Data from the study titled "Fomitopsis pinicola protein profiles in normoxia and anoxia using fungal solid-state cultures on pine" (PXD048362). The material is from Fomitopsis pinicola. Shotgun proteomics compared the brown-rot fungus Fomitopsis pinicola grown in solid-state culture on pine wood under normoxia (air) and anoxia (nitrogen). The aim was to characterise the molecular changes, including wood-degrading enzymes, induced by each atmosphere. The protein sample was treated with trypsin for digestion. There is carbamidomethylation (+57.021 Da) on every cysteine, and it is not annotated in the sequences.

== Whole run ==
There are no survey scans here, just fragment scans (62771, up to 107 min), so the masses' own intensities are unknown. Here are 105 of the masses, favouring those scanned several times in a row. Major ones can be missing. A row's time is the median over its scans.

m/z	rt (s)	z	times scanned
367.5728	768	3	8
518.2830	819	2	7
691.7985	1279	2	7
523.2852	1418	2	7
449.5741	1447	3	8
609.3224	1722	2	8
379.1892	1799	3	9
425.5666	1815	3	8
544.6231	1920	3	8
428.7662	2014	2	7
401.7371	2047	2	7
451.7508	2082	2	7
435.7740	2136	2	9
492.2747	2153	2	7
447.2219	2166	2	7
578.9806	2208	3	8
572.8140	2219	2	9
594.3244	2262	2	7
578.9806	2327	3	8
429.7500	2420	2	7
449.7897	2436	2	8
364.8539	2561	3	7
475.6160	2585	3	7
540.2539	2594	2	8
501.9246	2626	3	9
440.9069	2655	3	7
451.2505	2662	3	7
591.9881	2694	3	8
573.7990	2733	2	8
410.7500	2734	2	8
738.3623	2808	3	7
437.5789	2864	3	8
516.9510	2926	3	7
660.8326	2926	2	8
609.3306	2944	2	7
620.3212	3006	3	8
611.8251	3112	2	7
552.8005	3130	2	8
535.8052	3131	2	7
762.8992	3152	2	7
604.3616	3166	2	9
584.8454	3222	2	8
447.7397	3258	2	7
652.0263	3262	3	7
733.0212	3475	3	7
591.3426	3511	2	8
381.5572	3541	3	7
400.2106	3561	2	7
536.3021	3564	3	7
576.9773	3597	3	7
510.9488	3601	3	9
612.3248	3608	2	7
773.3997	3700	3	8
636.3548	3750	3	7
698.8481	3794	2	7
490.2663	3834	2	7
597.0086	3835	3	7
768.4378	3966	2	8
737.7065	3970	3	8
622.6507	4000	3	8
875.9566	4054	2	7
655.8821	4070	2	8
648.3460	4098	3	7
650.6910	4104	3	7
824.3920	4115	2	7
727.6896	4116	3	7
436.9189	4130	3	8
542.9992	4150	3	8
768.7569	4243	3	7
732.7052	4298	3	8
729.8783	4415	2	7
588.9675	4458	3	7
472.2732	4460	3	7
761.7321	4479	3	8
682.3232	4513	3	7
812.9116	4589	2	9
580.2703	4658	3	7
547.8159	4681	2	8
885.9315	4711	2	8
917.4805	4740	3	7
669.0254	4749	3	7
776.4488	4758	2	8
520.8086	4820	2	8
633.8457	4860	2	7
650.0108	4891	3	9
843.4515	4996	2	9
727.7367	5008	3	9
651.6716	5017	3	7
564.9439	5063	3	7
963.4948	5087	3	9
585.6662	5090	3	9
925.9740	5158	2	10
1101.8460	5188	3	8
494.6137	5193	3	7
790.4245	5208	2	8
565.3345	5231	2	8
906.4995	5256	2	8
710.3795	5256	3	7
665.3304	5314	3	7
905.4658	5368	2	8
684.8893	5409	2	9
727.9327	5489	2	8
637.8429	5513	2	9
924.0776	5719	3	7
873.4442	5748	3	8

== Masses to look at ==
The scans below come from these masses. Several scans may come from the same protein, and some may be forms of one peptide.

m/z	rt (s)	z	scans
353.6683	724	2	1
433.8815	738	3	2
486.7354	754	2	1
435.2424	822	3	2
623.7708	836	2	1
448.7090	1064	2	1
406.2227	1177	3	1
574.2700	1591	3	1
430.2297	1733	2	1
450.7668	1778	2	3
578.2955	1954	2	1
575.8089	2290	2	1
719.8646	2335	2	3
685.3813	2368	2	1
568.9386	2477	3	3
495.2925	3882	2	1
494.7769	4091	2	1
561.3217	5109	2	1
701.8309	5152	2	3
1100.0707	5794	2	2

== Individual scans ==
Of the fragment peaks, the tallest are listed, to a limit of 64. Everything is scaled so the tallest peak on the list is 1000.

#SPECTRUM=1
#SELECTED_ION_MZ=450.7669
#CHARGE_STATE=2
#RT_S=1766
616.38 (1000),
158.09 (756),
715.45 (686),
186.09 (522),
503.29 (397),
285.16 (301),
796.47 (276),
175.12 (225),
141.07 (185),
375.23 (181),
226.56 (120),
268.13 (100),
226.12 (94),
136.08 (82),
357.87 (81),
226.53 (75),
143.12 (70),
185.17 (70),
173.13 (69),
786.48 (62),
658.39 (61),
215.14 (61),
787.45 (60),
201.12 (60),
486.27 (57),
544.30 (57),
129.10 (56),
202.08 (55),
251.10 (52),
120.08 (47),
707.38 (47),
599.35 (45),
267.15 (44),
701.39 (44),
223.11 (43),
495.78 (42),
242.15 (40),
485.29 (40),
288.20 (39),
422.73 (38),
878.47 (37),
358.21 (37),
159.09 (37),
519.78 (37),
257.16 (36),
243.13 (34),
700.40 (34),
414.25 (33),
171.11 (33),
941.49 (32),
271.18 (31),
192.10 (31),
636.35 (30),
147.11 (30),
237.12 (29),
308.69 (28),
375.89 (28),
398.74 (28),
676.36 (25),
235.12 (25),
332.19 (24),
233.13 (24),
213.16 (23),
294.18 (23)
Annotated peaks: 616.38 [y5]; 158.09 [a2]; 715.45 [y6]; 186.09 [b2]; 503.29 [y4]; 285.16 [b3]; 175.12 [y1]; 375.23 [y3]; 268.13 [b3-NH3]; 143.12 [AV-CO internal]; 185.17 [VL-CO internal]; 173.13 [SI-CO internal]; 786.48 [y7]; 201.12 [SI internal]; 486.27 [y4-NH3]; 599.35 [y5-NH3]; 267.15 [b3-H2O]; 242.15 [LQ internal]; 485.29 [y4-H2O]; 288.20 [y2]; 358.21 [y3-NH3]; 159.09 [a2 isotope]; 257.16 [a3]; 171.11 [AV internal]; 271.18 [y2-NH3]; 308.69 [y5^2]; 213.16 [VL internal]
Candidate: NAVLQSIR
Match confidence: very strong, 99%
From: Multifunctional fusion protein (FOMPIDRAFT_1060130, S8E819, Fomitopsis schrenkii)

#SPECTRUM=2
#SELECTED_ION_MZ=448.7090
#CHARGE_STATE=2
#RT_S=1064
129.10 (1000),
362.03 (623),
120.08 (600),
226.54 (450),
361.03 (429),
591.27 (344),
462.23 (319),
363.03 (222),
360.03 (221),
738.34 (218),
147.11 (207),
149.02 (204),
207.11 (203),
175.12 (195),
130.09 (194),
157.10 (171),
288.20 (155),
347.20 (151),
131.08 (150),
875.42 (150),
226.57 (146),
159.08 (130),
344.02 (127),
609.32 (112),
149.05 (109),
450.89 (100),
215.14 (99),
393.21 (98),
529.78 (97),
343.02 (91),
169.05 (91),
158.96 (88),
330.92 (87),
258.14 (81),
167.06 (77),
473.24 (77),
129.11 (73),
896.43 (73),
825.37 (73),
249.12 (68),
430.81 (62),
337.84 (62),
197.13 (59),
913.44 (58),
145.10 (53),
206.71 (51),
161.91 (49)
Annotated peaks: 120.08 [imm F]; 591.27 [y5]; 462.23 [y4]; 738.34 [y6]; 175.12 [y1]; 347.20 [y3]; 131.08 [a2]; 159.08 [b2]; 129.11 [imm R]; 825.37 [y7]
Candidate: ASFEDTAR
Match confidence: very strong, 99%
From: Ubiquitin-conjugating enzyme E2 1 (FOMPIDRAFT_1025740, S8F132, Fomitopsis schrenkii)

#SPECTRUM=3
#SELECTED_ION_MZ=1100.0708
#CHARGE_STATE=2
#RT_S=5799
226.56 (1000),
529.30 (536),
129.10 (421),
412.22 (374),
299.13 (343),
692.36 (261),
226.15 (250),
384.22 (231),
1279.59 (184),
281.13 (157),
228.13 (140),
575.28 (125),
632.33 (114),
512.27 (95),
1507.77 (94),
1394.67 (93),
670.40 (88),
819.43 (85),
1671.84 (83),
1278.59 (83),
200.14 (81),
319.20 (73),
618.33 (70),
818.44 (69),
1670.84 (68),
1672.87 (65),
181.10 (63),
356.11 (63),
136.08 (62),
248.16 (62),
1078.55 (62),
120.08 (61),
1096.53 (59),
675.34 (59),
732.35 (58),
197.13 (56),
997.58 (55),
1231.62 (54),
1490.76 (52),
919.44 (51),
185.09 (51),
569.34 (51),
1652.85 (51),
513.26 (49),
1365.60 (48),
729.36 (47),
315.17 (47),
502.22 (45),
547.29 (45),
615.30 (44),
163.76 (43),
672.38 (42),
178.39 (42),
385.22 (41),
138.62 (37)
Annotated peaks: 529.30 [y5]; 412.22 [PSNL internal]; 299.13 [PSN internal]; 692.36 [y6]; 281.13 [PSN-H2O internal]; 512.27 [y5-NH3]; 1507.77 [b13]; 1394.67 [b12]; 1671.84 [b14 isotope]; 818.44 [b7]; 1670.84 [b14]; 136.08 [imm Y]; 120.08 [imm F]; 675.34 [y6-NH3]; 1231.62 [b11]; 1490.76 [b13-NH3]; 919.44 [b16-NH3^2]; 1652.85 [b14-H2O]; 315.17 [SNL internal]
Candidate: SIKENFVGLENYLYPSNLV
Match confidence: weak, 45%
Other contenders: SIKENFVGLENYIYPSNLV [weak, 45%]
From: Multifunctional fusion protein (FOMPIDRAFT_1060130, S8E819, Fomitopsis schrenkii)

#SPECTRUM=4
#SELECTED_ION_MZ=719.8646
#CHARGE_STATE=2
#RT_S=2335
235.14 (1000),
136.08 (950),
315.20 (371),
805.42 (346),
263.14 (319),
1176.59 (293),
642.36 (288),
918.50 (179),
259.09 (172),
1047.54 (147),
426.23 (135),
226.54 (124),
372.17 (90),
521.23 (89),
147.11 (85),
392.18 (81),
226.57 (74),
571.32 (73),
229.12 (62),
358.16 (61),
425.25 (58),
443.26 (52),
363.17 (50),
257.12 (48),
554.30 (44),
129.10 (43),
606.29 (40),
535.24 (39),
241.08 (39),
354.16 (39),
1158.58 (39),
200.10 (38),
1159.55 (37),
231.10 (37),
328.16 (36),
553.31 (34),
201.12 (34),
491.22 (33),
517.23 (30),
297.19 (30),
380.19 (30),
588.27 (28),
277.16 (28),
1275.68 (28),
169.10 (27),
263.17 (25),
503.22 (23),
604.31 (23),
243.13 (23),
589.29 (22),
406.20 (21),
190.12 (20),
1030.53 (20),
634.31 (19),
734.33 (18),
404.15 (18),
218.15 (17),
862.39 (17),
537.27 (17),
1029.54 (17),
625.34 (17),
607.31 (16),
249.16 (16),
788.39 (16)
Annotated peaks: 235.14 [a2]; 136.08 [imm Y]; 315.20 [y3]; 805.42 [y7]; 263.14 [b2]; 1176.59 [y10]; 642.36 [y6]; 918.50 [y8]; 259.09 [EE internal]; 1047.54 [y9]; 426.23 [y4-NH3]; 372.17 [EEL internal]; 521.23 [b4]; 147.11 [y1]; 392.18 [b3]; 571.32 [y5]; 229.12 [VE internal]; 358.16 [VEE internal]; 425.25 [y4-H2O]; 443.26 [y4]; 363.17 [YAQ internal]; 257.12 [QQ internal]; 554.30 [y5-NH3]; 129.10 [y1-H2O]; 535.24 [EELY internal]; 241.08 [EE-H2O internal]; 354.16 [EEL-H2O internal]; 1158.58 [y10-H2O]; 200.10 [AQ internal]; 1159.55 [y10-NH3]; 231.10 [EE-CO internal]; 328.16 [AQQ internal]; 201.12 [y2-NH3]; 491.22 [YAQQ internal]; 297.19 [y3-H2O]; 277.16 [LY internal]; 169.10 [PA internal]; 243.13 [EL internal]; 406.20 [ELY internal]; 1030.53 [y9-NH3]; 634.31 [b5]; 218.15 [y2]; 1029.54 [y9-H2O]; 249.16 [LY-CO internal]; 788.39 [y7-NH3]
Candidate: YVEELYAQQPAK
Match confidence: very strong, 99%
From: Multifunctional fusion protein (FOMPIDRAFT_1060130, S8E819, Fomitopsis schrenkii)

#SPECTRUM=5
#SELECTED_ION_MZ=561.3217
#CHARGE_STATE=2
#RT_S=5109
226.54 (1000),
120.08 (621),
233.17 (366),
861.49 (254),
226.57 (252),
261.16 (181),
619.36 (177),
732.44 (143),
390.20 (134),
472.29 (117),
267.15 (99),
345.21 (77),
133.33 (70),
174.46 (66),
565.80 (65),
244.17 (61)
Annotated peaks: 120.08 [imm F]; 233.17 [a2]; 861.49 [y7]; 261.16 [b2]; 619.36 [y5]; 732.44 [y6]; 390.20 [b3]; 472.29 [y4]
Candidate: FLELFTVPR
Match confidence: very strong, 99%
From: Major facilitator superfamily (MFS) profile domain-containing protein (FOMPIDRAFT_136725, S8EPJ6, Fomitopsis schrenkii)

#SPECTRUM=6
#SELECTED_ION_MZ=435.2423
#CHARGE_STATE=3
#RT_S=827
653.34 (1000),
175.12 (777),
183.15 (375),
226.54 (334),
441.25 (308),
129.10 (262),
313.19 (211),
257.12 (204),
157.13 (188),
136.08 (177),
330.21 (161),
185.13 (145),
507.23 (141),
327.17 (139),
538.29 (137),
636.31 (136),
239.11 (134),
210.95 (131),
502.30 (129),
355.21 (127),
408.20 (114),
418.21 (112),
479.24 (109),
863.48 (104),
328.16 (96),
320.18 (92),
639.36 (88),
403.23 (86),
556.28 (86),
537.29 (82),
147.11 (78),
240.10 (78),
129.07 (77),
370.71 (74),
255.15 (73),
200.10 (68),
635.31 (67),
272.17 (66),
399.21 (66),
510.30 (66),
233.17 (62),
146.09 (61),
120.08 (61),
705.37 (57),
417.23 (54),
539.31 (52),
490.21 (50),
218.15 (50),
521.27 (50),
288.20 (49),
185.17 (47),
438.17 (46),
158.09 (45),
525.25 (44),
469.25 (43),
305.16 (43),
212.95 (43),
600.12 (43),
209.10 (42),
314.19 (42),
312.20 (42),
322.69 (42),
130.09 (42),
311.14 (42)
Annotated peaks: 653.34 [y6]; 441.25 [b4]; 129.10 [y1-H2O]; 313.19 [b3]; 157.13 [a2]; 185.13 [b2]; 507.23 [PSNHA internal]; 327.17 [y6^2]; 538.29 [b5]; 636.31 [y6-NH3]; 355.21 [y3]; 863.48 [y8]; 328.16 [AQQ internal]; 556.28 [y5]; 147.11 [y1]; 510.30 [a5]; 218.15 [y2]; 521.27 [b5-NH3]; 469.25 [y4]; 130.09 [y1-NH3]
Candidate: LAQQPIPSNHAK
Match confidence: very strong, 99%
From: Multifunctional fusion protein (FOMPIDRAFT_1060130, S8E819, Fomitopsis schrenkii)

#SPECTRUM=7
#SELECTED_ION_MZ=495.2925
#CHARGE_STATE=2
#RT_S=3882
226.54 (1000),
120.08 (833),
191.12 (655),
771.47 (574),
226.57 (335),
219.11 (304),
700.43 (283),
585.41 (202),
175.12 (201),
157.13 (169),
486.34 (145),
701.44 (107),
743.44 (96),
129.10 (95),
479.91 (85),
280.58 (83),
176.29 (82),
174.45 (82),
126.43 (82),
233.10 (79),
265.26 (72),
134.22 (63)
Annotated peaks: 120.08 [imm F]; 191.12 [a2]; 771.47 [y7]; 219.11 [b2]; 700.43 [y6]; 585.41 [y5]; 175.12 [y1]; 486.34 [y4]
Candidate: AFADVLVVR
Match confidence: very strong, 99%
From: SET domain-containing protein (FOMPIDRAFT_1025568, S8DRW4, Fomitopsis schrenkii)

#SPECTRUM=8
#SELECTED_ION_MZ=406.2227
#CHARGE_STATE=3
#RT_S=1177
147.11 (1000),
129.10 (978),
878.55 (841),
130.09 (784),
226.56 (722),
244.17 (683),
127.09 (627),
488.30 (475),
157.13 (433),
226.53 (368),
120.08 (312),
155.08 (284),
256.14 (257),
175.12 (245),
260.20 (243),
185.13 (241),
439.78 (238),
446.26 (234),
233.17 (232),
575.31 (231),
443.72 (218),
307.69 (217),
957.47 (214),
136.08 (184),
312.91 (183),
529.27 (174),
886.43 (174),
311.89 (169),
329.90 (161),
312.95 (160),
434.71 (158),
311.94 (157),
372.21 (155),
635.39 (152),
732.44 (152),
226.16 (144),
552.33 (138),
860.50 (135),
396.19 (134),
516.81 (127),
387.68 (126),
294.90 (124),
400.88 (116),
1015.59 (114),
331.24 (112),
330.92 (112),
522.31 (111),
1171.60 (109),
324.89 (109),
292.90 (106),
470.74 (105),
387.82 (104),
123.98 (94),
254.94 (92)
Annotated peaks: 147.11 [y1]; 129.10 [y1-H2O]; 130.09 [y1-NH3]; 256.14 [b4-H2O^2]; 260.20 [y2]; 446.26 [y4]; 575.31 [y5]; 443.72 [b7^2]; 957.47 [b8]; 529.27 [b4]; 886.43 [b7]; 434.71 [b7-H2O^2]; 331.24 [y3]
Candidate: ERKDLEDALK
Match confidence: very strong, 99%
From: Multifunctional fusion protein (FOMPIDRAFT_1060130, S8E819, Fomitopsis schrenkii)

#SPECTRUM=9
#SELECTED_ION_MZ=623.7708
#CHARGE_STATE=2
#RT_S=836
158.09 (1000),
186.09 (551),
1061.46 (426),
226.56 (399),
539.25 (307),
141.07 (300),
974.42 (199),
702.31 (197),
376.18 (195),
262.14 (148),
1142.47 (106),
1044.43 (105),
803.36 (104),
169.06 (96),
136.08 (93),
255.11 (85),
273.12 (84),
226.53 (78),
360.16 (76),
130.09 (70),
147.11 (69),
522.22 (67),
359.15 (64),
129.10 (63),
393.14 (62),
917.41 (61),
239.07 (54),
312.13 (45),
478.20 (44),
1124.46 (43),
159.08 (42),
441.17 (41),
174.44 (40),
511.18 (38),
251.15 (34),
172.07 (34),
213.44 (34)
Annotated peaks: 158.09 [a2]; 186.09 [b2]; 1061.46 [y9]; 539.25 [y4]; 141.07 [AS-H2O internal]; 974.42 [y8]; 702.31 [y5]; 376.18 [y3]; 262.14 [y2]; 1044.43 [y9-NH3]; 803.36 [y6]; 169.06 [b2-NH3]; 136.08 [imm Y]; 255.11 [b3-H2O]; 273.12 [b3]; 130.09 [y1-NH3]; 147.11 [y1]; 522.22 [y4-NH3]; 359.15 [y3-NH3]; 129.10 [y1-H2O]; 393.14 [YND internal]; 917.41 [y7]; 312.13 [b4-H2O]; 159.08 [AS internal]; 172.07 [GN internal]
Candidate: NASGNTYYNDK
Match confidence: very strong, 99%
From: Multifunctional fusion protein (FOMPIDRAFT_1060130, S8E819, Fomitopsis schrenkii)

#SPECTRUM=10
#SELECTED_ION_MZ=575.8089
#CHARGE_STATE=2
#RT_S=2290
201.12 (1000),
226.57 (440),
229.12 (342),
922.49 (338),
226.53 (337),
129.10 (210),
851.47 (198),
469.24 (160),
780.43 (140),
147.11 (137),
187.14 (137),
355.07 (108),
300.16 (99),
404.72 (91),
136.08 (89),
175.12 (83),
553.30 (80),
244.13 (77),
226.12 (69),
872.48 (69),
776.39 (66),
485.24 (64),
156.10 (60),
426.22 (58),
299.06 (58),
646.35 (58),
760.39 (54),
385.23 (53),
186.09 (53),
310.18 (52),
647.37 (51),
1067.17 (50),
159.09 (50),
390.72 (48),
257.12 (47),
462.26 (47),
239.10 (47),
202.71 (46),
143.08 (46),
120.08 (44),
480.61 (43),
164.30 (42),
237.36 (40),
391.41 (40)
Annotated peaks: 201.12 [a2]; 229.12 [b2]; 922.49 [y8]; 129.10 [y1-H2O]; 851.47 [y7]; 780.43 [y6]; 147.11 [y1]; 300.16 [b3]; 136.08 [imm Y]; 553.30 [y4]; 244.13 [DK internal]; 485.24 [b5]; 186.09 [AN internal]; 310.18 [y2]; 390.72 [y6^2]; 257.12 [AAN internal]; 143.08 [AA internal]
Candidate: DIAANLDKYK
Match confidence: very strong, 99%
From: Multifunctional fusion protein (FOMPIDRAFT_1060130, S8E819, Fomitopsis schrenkii)

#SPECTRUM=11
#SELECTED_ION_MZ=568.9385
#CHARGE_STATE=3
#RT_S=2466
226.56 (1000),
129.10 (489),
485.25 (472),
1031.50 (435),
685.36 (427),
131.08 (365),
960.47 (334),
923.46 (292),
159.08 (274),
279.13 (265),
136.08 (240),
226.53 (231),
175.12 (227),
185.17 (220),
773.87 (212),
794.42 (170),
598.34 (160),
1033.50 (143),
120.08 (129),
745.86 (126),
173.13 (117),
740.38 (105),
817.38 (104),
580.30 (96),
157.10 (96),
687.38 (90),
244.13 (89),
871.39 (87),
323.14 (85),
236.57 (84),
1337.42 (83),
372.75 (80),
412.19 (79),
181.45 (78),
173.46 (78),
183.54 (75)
Annotated peaks: 485.25 [y3]; 1031.50 [y9]; 685.36 [y5]; 131.08 [a2]; 960.47 [y8]; 159.08 [b2]; 136.08 [imm Y]; 175.12 [y1]; 773.87 [y14^2]; 598.34 [y4]; 120.08 [imm F]; 817.38 [y15^2]; 580.30 [y10^2]; 244.13 [DK internal]; 871.39 [b10-H2O]
Candidate: ASGTNDKAGSMSIFYR
Match confidence: very strong, 99%
From: Multifunctional fusion protein (FOMPIDRAFT_1060130, S8E819, Fomitopsis schrenkii)

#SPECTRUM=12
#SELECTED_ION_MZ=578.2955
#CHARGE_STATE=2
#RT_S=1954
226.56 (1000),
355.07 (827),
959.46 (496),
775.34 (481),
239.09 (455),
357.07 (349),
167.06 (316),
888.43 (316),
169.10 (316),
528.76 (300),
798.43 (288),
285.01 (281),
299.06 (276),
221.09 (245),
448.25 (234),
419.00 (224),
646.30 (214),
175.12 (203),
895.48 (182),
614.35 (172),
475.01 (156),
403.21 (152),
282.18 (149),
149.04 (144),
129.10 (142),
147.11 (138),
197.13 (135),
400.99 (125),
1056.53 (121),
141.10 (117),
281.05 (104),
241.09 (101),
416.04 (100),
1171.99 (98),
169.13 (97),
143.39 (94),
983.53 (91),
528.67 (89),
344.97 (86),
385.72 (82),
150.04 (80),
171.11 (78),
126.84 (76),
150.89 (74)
Annotated peaks: 959.46 [y8]; 775.34 [y6]; 888.43 [y7]; 528.76 [y9^2]; 646.30 [y5]; 175.12 [y1]; 403.21 [y3]; 282.18 [PAI internal]; 197.13 [b2]; 1056.53 [y9]; 169.13 [a2]
Candidate: VPAIENEPMR
Match confidence: very strong, 99%
From: Multifunctional fusion protein (FOMPIDRAFT_1060130, S8E819, Fomitopsis schrenkii)

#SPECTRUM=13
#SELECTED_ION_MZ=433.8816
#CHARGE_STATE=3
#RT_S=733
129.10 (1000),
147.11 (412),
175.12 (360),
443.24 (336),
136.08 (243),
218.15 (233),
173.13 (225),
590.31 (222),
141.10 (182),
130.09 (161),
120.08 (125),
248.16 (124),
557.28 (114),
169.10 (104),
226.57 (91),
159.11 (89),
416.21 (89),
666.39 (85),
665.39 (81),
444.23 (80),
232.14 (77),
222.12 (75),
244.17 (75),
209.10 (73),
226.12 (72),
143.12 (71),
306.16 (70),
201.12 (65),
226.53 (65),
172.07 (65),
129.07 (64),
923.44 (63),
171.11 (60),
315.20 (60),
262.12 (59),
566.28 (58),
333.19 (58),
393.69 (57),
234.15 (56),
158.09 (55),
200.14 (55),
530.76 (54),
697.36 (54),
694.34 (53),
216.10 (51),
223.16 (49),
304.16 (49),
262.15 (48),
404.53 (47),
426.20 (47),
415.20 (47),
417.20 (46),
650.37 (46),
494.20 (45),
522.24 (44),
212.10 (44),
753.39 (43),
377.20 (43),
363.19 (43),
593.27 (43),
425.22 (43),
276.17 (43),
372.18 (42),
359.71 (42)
Annotated peaks: none
Candidate: no peptide assigned

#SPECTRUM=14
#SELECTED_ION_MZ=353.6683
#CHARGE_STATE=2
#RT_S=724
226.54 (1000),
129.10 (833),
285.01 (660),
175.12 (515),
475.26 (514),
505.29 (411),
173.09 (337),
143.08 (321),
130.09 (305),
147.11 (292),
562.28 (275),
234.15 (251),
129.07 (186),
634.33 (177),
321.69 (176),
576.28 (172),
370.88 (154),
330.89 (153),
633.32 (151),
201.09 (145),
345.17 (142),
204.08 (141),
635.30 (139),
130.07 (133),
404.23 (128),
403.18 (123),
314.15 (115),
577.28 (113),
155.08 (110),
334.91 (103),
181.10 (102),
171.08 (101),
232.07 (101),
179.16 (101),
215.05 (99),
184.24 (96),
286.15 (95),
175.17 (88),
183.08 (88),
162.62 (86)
Annotated peaks: none
Candidate: unidentified

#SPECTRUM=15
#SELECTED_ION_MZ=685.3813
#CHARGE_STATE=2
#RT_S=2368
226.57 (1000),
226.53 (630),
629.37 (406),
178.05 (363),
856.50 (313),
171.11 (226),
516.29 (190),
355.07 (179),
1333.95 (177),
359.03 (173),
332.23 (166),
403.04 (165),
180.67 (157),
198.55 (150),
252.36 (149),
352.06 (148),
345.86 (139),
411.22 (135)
Annotated peaks: 629.37 [y5]; 856.50 [y7]; 171.11 [b2]; 516.29 [y4]
Candidate: LGANSANIIVQNR
Match confidence: strong, 90%
From: Phosphatidylserine decarboxylase proenzyme 2 (PSD2, S8F3S4, Fomitopsis schrenkii)

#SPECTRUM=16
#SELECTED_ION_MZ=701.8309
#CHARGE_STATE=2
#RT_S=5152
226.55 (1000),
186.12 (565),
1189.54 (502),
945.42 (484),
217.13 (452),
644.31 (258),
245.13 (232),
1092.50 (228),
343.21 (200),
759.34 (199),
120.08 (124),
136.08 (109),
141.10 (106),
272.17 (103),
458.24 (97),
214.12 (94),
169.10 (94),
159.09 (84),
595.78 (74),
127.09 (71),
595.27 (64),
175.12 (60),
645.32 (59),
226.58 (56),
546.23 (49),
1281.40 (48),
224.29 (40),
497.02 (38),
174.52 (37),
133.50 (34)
Annotated peaks: 186.12 [a2]; 1189.54 [y9]; 945.42 [b7]; 217.13 [PF-CO internal]; 644.31 [b5]; 245.13 [PF internal]; 1092.50 [y8]; 343.21 [y3]; 759.34 [b6]; 120.08 [imm F]; 141.10 [AP-CO internal]; 272.17 [y2]; 458.24 [b4]; 214.12 [b2]; 169.10 [AP internal]; 159.09 [imm W]; 595.78 [y9^2 isotope]; 595.27 [y9^2]; 175.12 [y1]; 546.23 [PFWD internal]
Candidate: NVPFWDWDAPR
Match confidence: very strong, 99%
From: Isocitrate lyase (DAEQUDRAFT_698449, A0A165LMX5, Daedalea quercina)

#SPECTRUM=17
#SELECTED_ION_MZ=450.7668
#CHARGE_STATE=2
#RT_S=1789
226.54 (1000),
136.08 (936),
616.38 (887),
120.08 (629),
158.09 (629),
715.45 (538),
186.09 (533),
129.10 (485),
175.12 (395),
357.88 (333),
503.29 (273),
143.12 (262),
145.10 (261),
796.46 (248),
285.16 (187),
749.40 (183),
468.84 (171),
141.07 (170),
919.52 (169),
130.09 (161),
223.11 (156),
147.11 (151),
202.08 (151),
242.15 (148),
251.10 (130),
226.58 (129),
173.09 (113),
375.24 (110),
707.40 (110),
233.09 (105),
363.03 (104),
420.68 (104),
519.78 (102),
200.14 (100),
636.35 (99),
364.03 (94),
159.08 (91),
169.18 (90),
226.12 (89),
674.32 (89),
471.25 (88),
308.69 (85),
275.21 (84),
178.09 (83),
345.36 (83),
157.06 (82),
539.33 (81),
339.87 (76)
The same precursor as scan 1 and at about the same time. Shared peaks include scan 1's b2, b3, y1, y3, y4, y5, y5^2 and y6.
Annotated peaks: 616.38 [y5]; 158.09 [a2]; 715.45 [y6]; 186.09 [b2]; 175.12 [y1]; 503.29 [y4]; 285.16 [b3]; 375.24 [y3]; 308.69 [y5^2]
Candidate: NAVLQSIR
Match confidence: very strong, 99%
From: Multifunctional fusion protein (FOMPIDRAFT_1060130, S8E819, Fomitopsis schrenkii)

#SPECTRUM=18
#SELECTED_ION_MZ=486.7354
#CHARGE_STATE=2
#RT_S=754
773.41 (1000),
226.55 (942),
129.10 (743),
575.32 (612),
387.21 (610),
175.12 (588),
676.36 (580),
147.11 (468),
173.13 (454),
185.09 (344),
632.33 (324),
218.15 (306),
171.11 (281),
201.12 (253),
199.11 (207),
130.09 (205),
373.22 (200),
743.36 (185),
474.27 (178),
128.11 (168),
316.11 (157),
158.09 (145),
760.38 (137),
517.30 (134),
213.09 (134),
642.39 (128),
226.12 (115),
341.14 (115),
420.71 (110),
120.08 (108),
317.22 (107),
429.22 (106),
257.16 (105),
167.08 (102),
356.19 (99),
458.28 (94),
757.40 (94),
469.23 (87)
Annotated peaks: 129.10 [y1-H2O]; 147.11 [y1]; 185.09 [a2]; 632.33 [y6]; 218.15 [y2]; 201.12 [y2-NH3]; 130.09 [y1-NH3]; 743.36 [y7-NH3]; 316.11 [DAE internal]; 760.38 [y7]; 517.30 [y5]; 213.09 [b2]; 341.14 [b3]; 420.71 [y8-NH3^2]; 317.22 [y3]; 429.22 [y8^2]
Candidate: DPQDAEVAK
Match confidence: very strong, 99%
From: Ubiquitin-conjugating enzyme E2 1 (FOMPIDRAFT_1025740, S8F132, Fomitopsis schrenkii)

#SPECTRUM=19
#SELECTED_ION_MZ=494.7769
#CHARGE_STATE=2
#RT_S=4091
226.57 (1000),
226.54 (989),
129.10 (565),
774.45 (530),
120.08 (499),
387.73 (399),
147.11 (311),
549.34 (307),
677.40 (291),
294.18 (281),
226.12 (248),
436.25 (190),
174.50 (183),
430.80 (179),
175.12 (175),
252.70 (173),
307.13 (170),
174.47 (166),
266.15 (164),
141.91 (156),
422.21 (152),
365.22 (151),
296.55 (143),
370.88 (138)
Annotated peaks: 129.10 [y1-H2O]; 774.45 [y7]; 120.08 [imm F]; 387.73 [y7^2]; 147.11 [y1]; 549.34 [y5]; 677.40 [y6]; 294.18 [y2]; 226.12 [PQ internal]; 436.25 [y4]; 422.21 [b4-H2O]; 365.22 [y3]
Candidate: [Acetyl]-ATPQLAAFK
Match confidence: very strong, 99%
From: Multifunctional fusion protein (FOMPIDRAFT_1060130, S8E819, Fomitopsis schrenkii)

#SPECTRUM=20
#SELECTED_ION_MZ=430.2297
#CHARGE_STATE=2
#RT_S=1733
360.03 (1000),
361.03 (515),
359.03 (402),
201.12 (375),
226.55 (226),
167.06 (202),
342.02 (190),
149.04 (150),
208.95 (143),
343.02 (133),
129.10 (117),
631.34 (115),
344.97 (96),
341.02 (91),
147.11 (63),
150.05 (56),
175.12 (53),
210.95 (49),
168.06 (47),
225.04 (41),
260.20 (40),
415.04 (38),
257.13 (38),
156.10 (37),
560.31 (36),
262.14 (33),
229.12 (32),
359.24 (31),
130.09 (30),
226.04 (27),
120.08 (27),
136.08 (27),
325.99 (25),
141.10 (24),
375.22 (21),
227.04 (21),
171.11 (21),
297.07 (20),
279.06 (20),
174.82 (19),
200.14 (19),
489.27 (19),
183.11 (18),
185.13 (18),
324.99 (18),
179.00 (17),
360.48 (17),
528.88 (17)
Against scan 10, the neutral mass is about 291.16 Da lighter. The peaks in common include that scan's b2 and y1. Moved by the same mass: scan 10's y4 to 262.14 (y2 here), y6 to 489.27 (y4 here), y7 to 560.31 (y5 here), y8 to 631.34 (y6 here).
Annotated peaks: 201.12 [a2]; 129.10 [y1-H2O]; 631.34 [y6]; 147.11 [y1]; 560.31 [y5]; 262.14 [y2]; 229.12 [b2]; 130.09 [y1-NH3]; 375.22 [y3]; 489.27 [y4]
Candidate: DIAANLDK
Match confidence: very strong, 99%
From: Multifunctional fusion protein (FOMPIDRAFT_1060130, S8E819, Fomitopsis schrenkii)

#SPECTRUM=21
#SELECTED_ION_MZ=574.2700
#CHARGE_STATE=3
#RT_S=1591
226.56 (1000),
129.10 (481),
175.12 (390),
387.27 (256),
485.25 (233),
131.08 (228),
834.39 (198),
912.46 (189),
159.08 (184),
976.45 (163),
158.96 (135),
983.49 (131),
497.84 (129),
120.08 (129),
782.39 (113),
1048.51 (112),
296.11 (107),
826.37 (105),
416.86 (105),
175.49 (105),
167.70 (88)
Compared with scan 11, this peptide measures about 15.99 Da heavier. Shared peaks include that scan's b2, y1 and y3. Moved by the same mass: scan 11's y8 to 976.45.
Annotated peaks: 175.12 [y1]; 485.25 [y3]; 131.08 [a2]; 912.46 [y8-CH4SO]; 159.08 [b2]; 976.45 [y8]; 983.49 [y9-CH4SO]; 120.08 [imm F]
Candidate: ASGTNDKAGSM[Oxidation]SIFYR
Match confidence: strong, 90%
From: Multifunctional fusion protein (FOMPIDRAFT_1060130, S8E819, Fomitopsis schrenkii)

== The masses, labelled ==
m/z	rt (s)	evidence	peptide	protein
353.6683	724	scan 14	unassigned	-
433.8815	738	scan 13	unassigned	-
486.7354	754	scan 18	DPQDAEVAK	Ubiquitin-conjugating enzyme E2 1 (S8F132)
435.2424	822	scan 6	LAQQPIPSNHAK	Multifunctional fusion protein (S8E819)
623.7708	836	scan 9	NASGNTYYNDK	Multifunctional fusion protein (S8E819)
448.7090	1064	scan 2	ASFEDTAR	Ubiquitin-conjugating enzyme E2 1 (S8F132)
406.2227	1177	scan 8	ERKDLEDALK	Multifunctional fusion protein (S8E819)
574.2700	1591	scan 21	ASGTNDKAGSM[Oxidation]SIFYR	Multifunctional fusion protein (S8E819)
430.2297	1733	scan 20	DIAANLDK	Multifunctional fusion protein (S8E819)
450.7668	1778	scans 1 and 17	NAVLQSIR	Multifunctional fusion protein (S8E819)
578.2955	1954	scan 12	VPAIENEPMR	Multifunctional fusion protein (S8E819)
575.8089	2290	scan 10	DIAANLDKYK	Multifunctional fusion protein (S8E819)
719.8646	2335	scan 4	YVEELYAQQPAK	Multifunctional fusion protein (S8E819)
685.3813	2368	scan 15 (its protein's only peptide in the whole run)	LGANSANIIVQNR	PSD2 (rests on one peptide)
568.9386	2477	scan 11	ASGTNDKAGSMSIFYR	Multifunctional fusion protein (S8E819)
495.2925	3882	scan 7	AFADVLVVR	SET domain-containing protein (S8DRW4)
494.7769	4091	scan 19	[Acetyl]-ATPQLAAFK	Multifunctional fusion protein (S8E819)
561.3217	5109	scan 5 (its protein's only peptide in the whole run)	FLELFTVPR	Major facilitator superfamily (MFS) profile domain-containing protein (S8EPJ6) (rests on one peptide)
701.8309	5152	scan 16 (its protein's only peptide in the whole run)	NVPFWDWDAPR	Isocitrate lyase (A0A165LMX5) (rests on one peptide)
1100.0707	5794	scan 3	SIKENFVGLENYLYPSNLV (I or L uncertain)	Multifunctional fusion protein (S8E819)

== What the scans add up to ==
- Scans 1, 3, 4, 6, 8, 9, 10, 11, 12, 17, 19, 20 and 21: 11 peptides of Multifunctional fusion protein (FOMPIDRAFT_1060130, S8E819, Fomitopsis schrenkii). These scans cover residues 2-20, 28-37, 61-72, 159-170, 281-290, 315-322, 482-492, 508-523 and 529-547 of its 547 residues.
- Scans 2 and 18: 2 peptides of Ubiquitin-conjugating enzyme E2 1 (FOMPIDRAFT_1025740, S8F132, Fomitopsis schrenkii). These scans cover residues 120-128 and 135-142 of its 219 residues.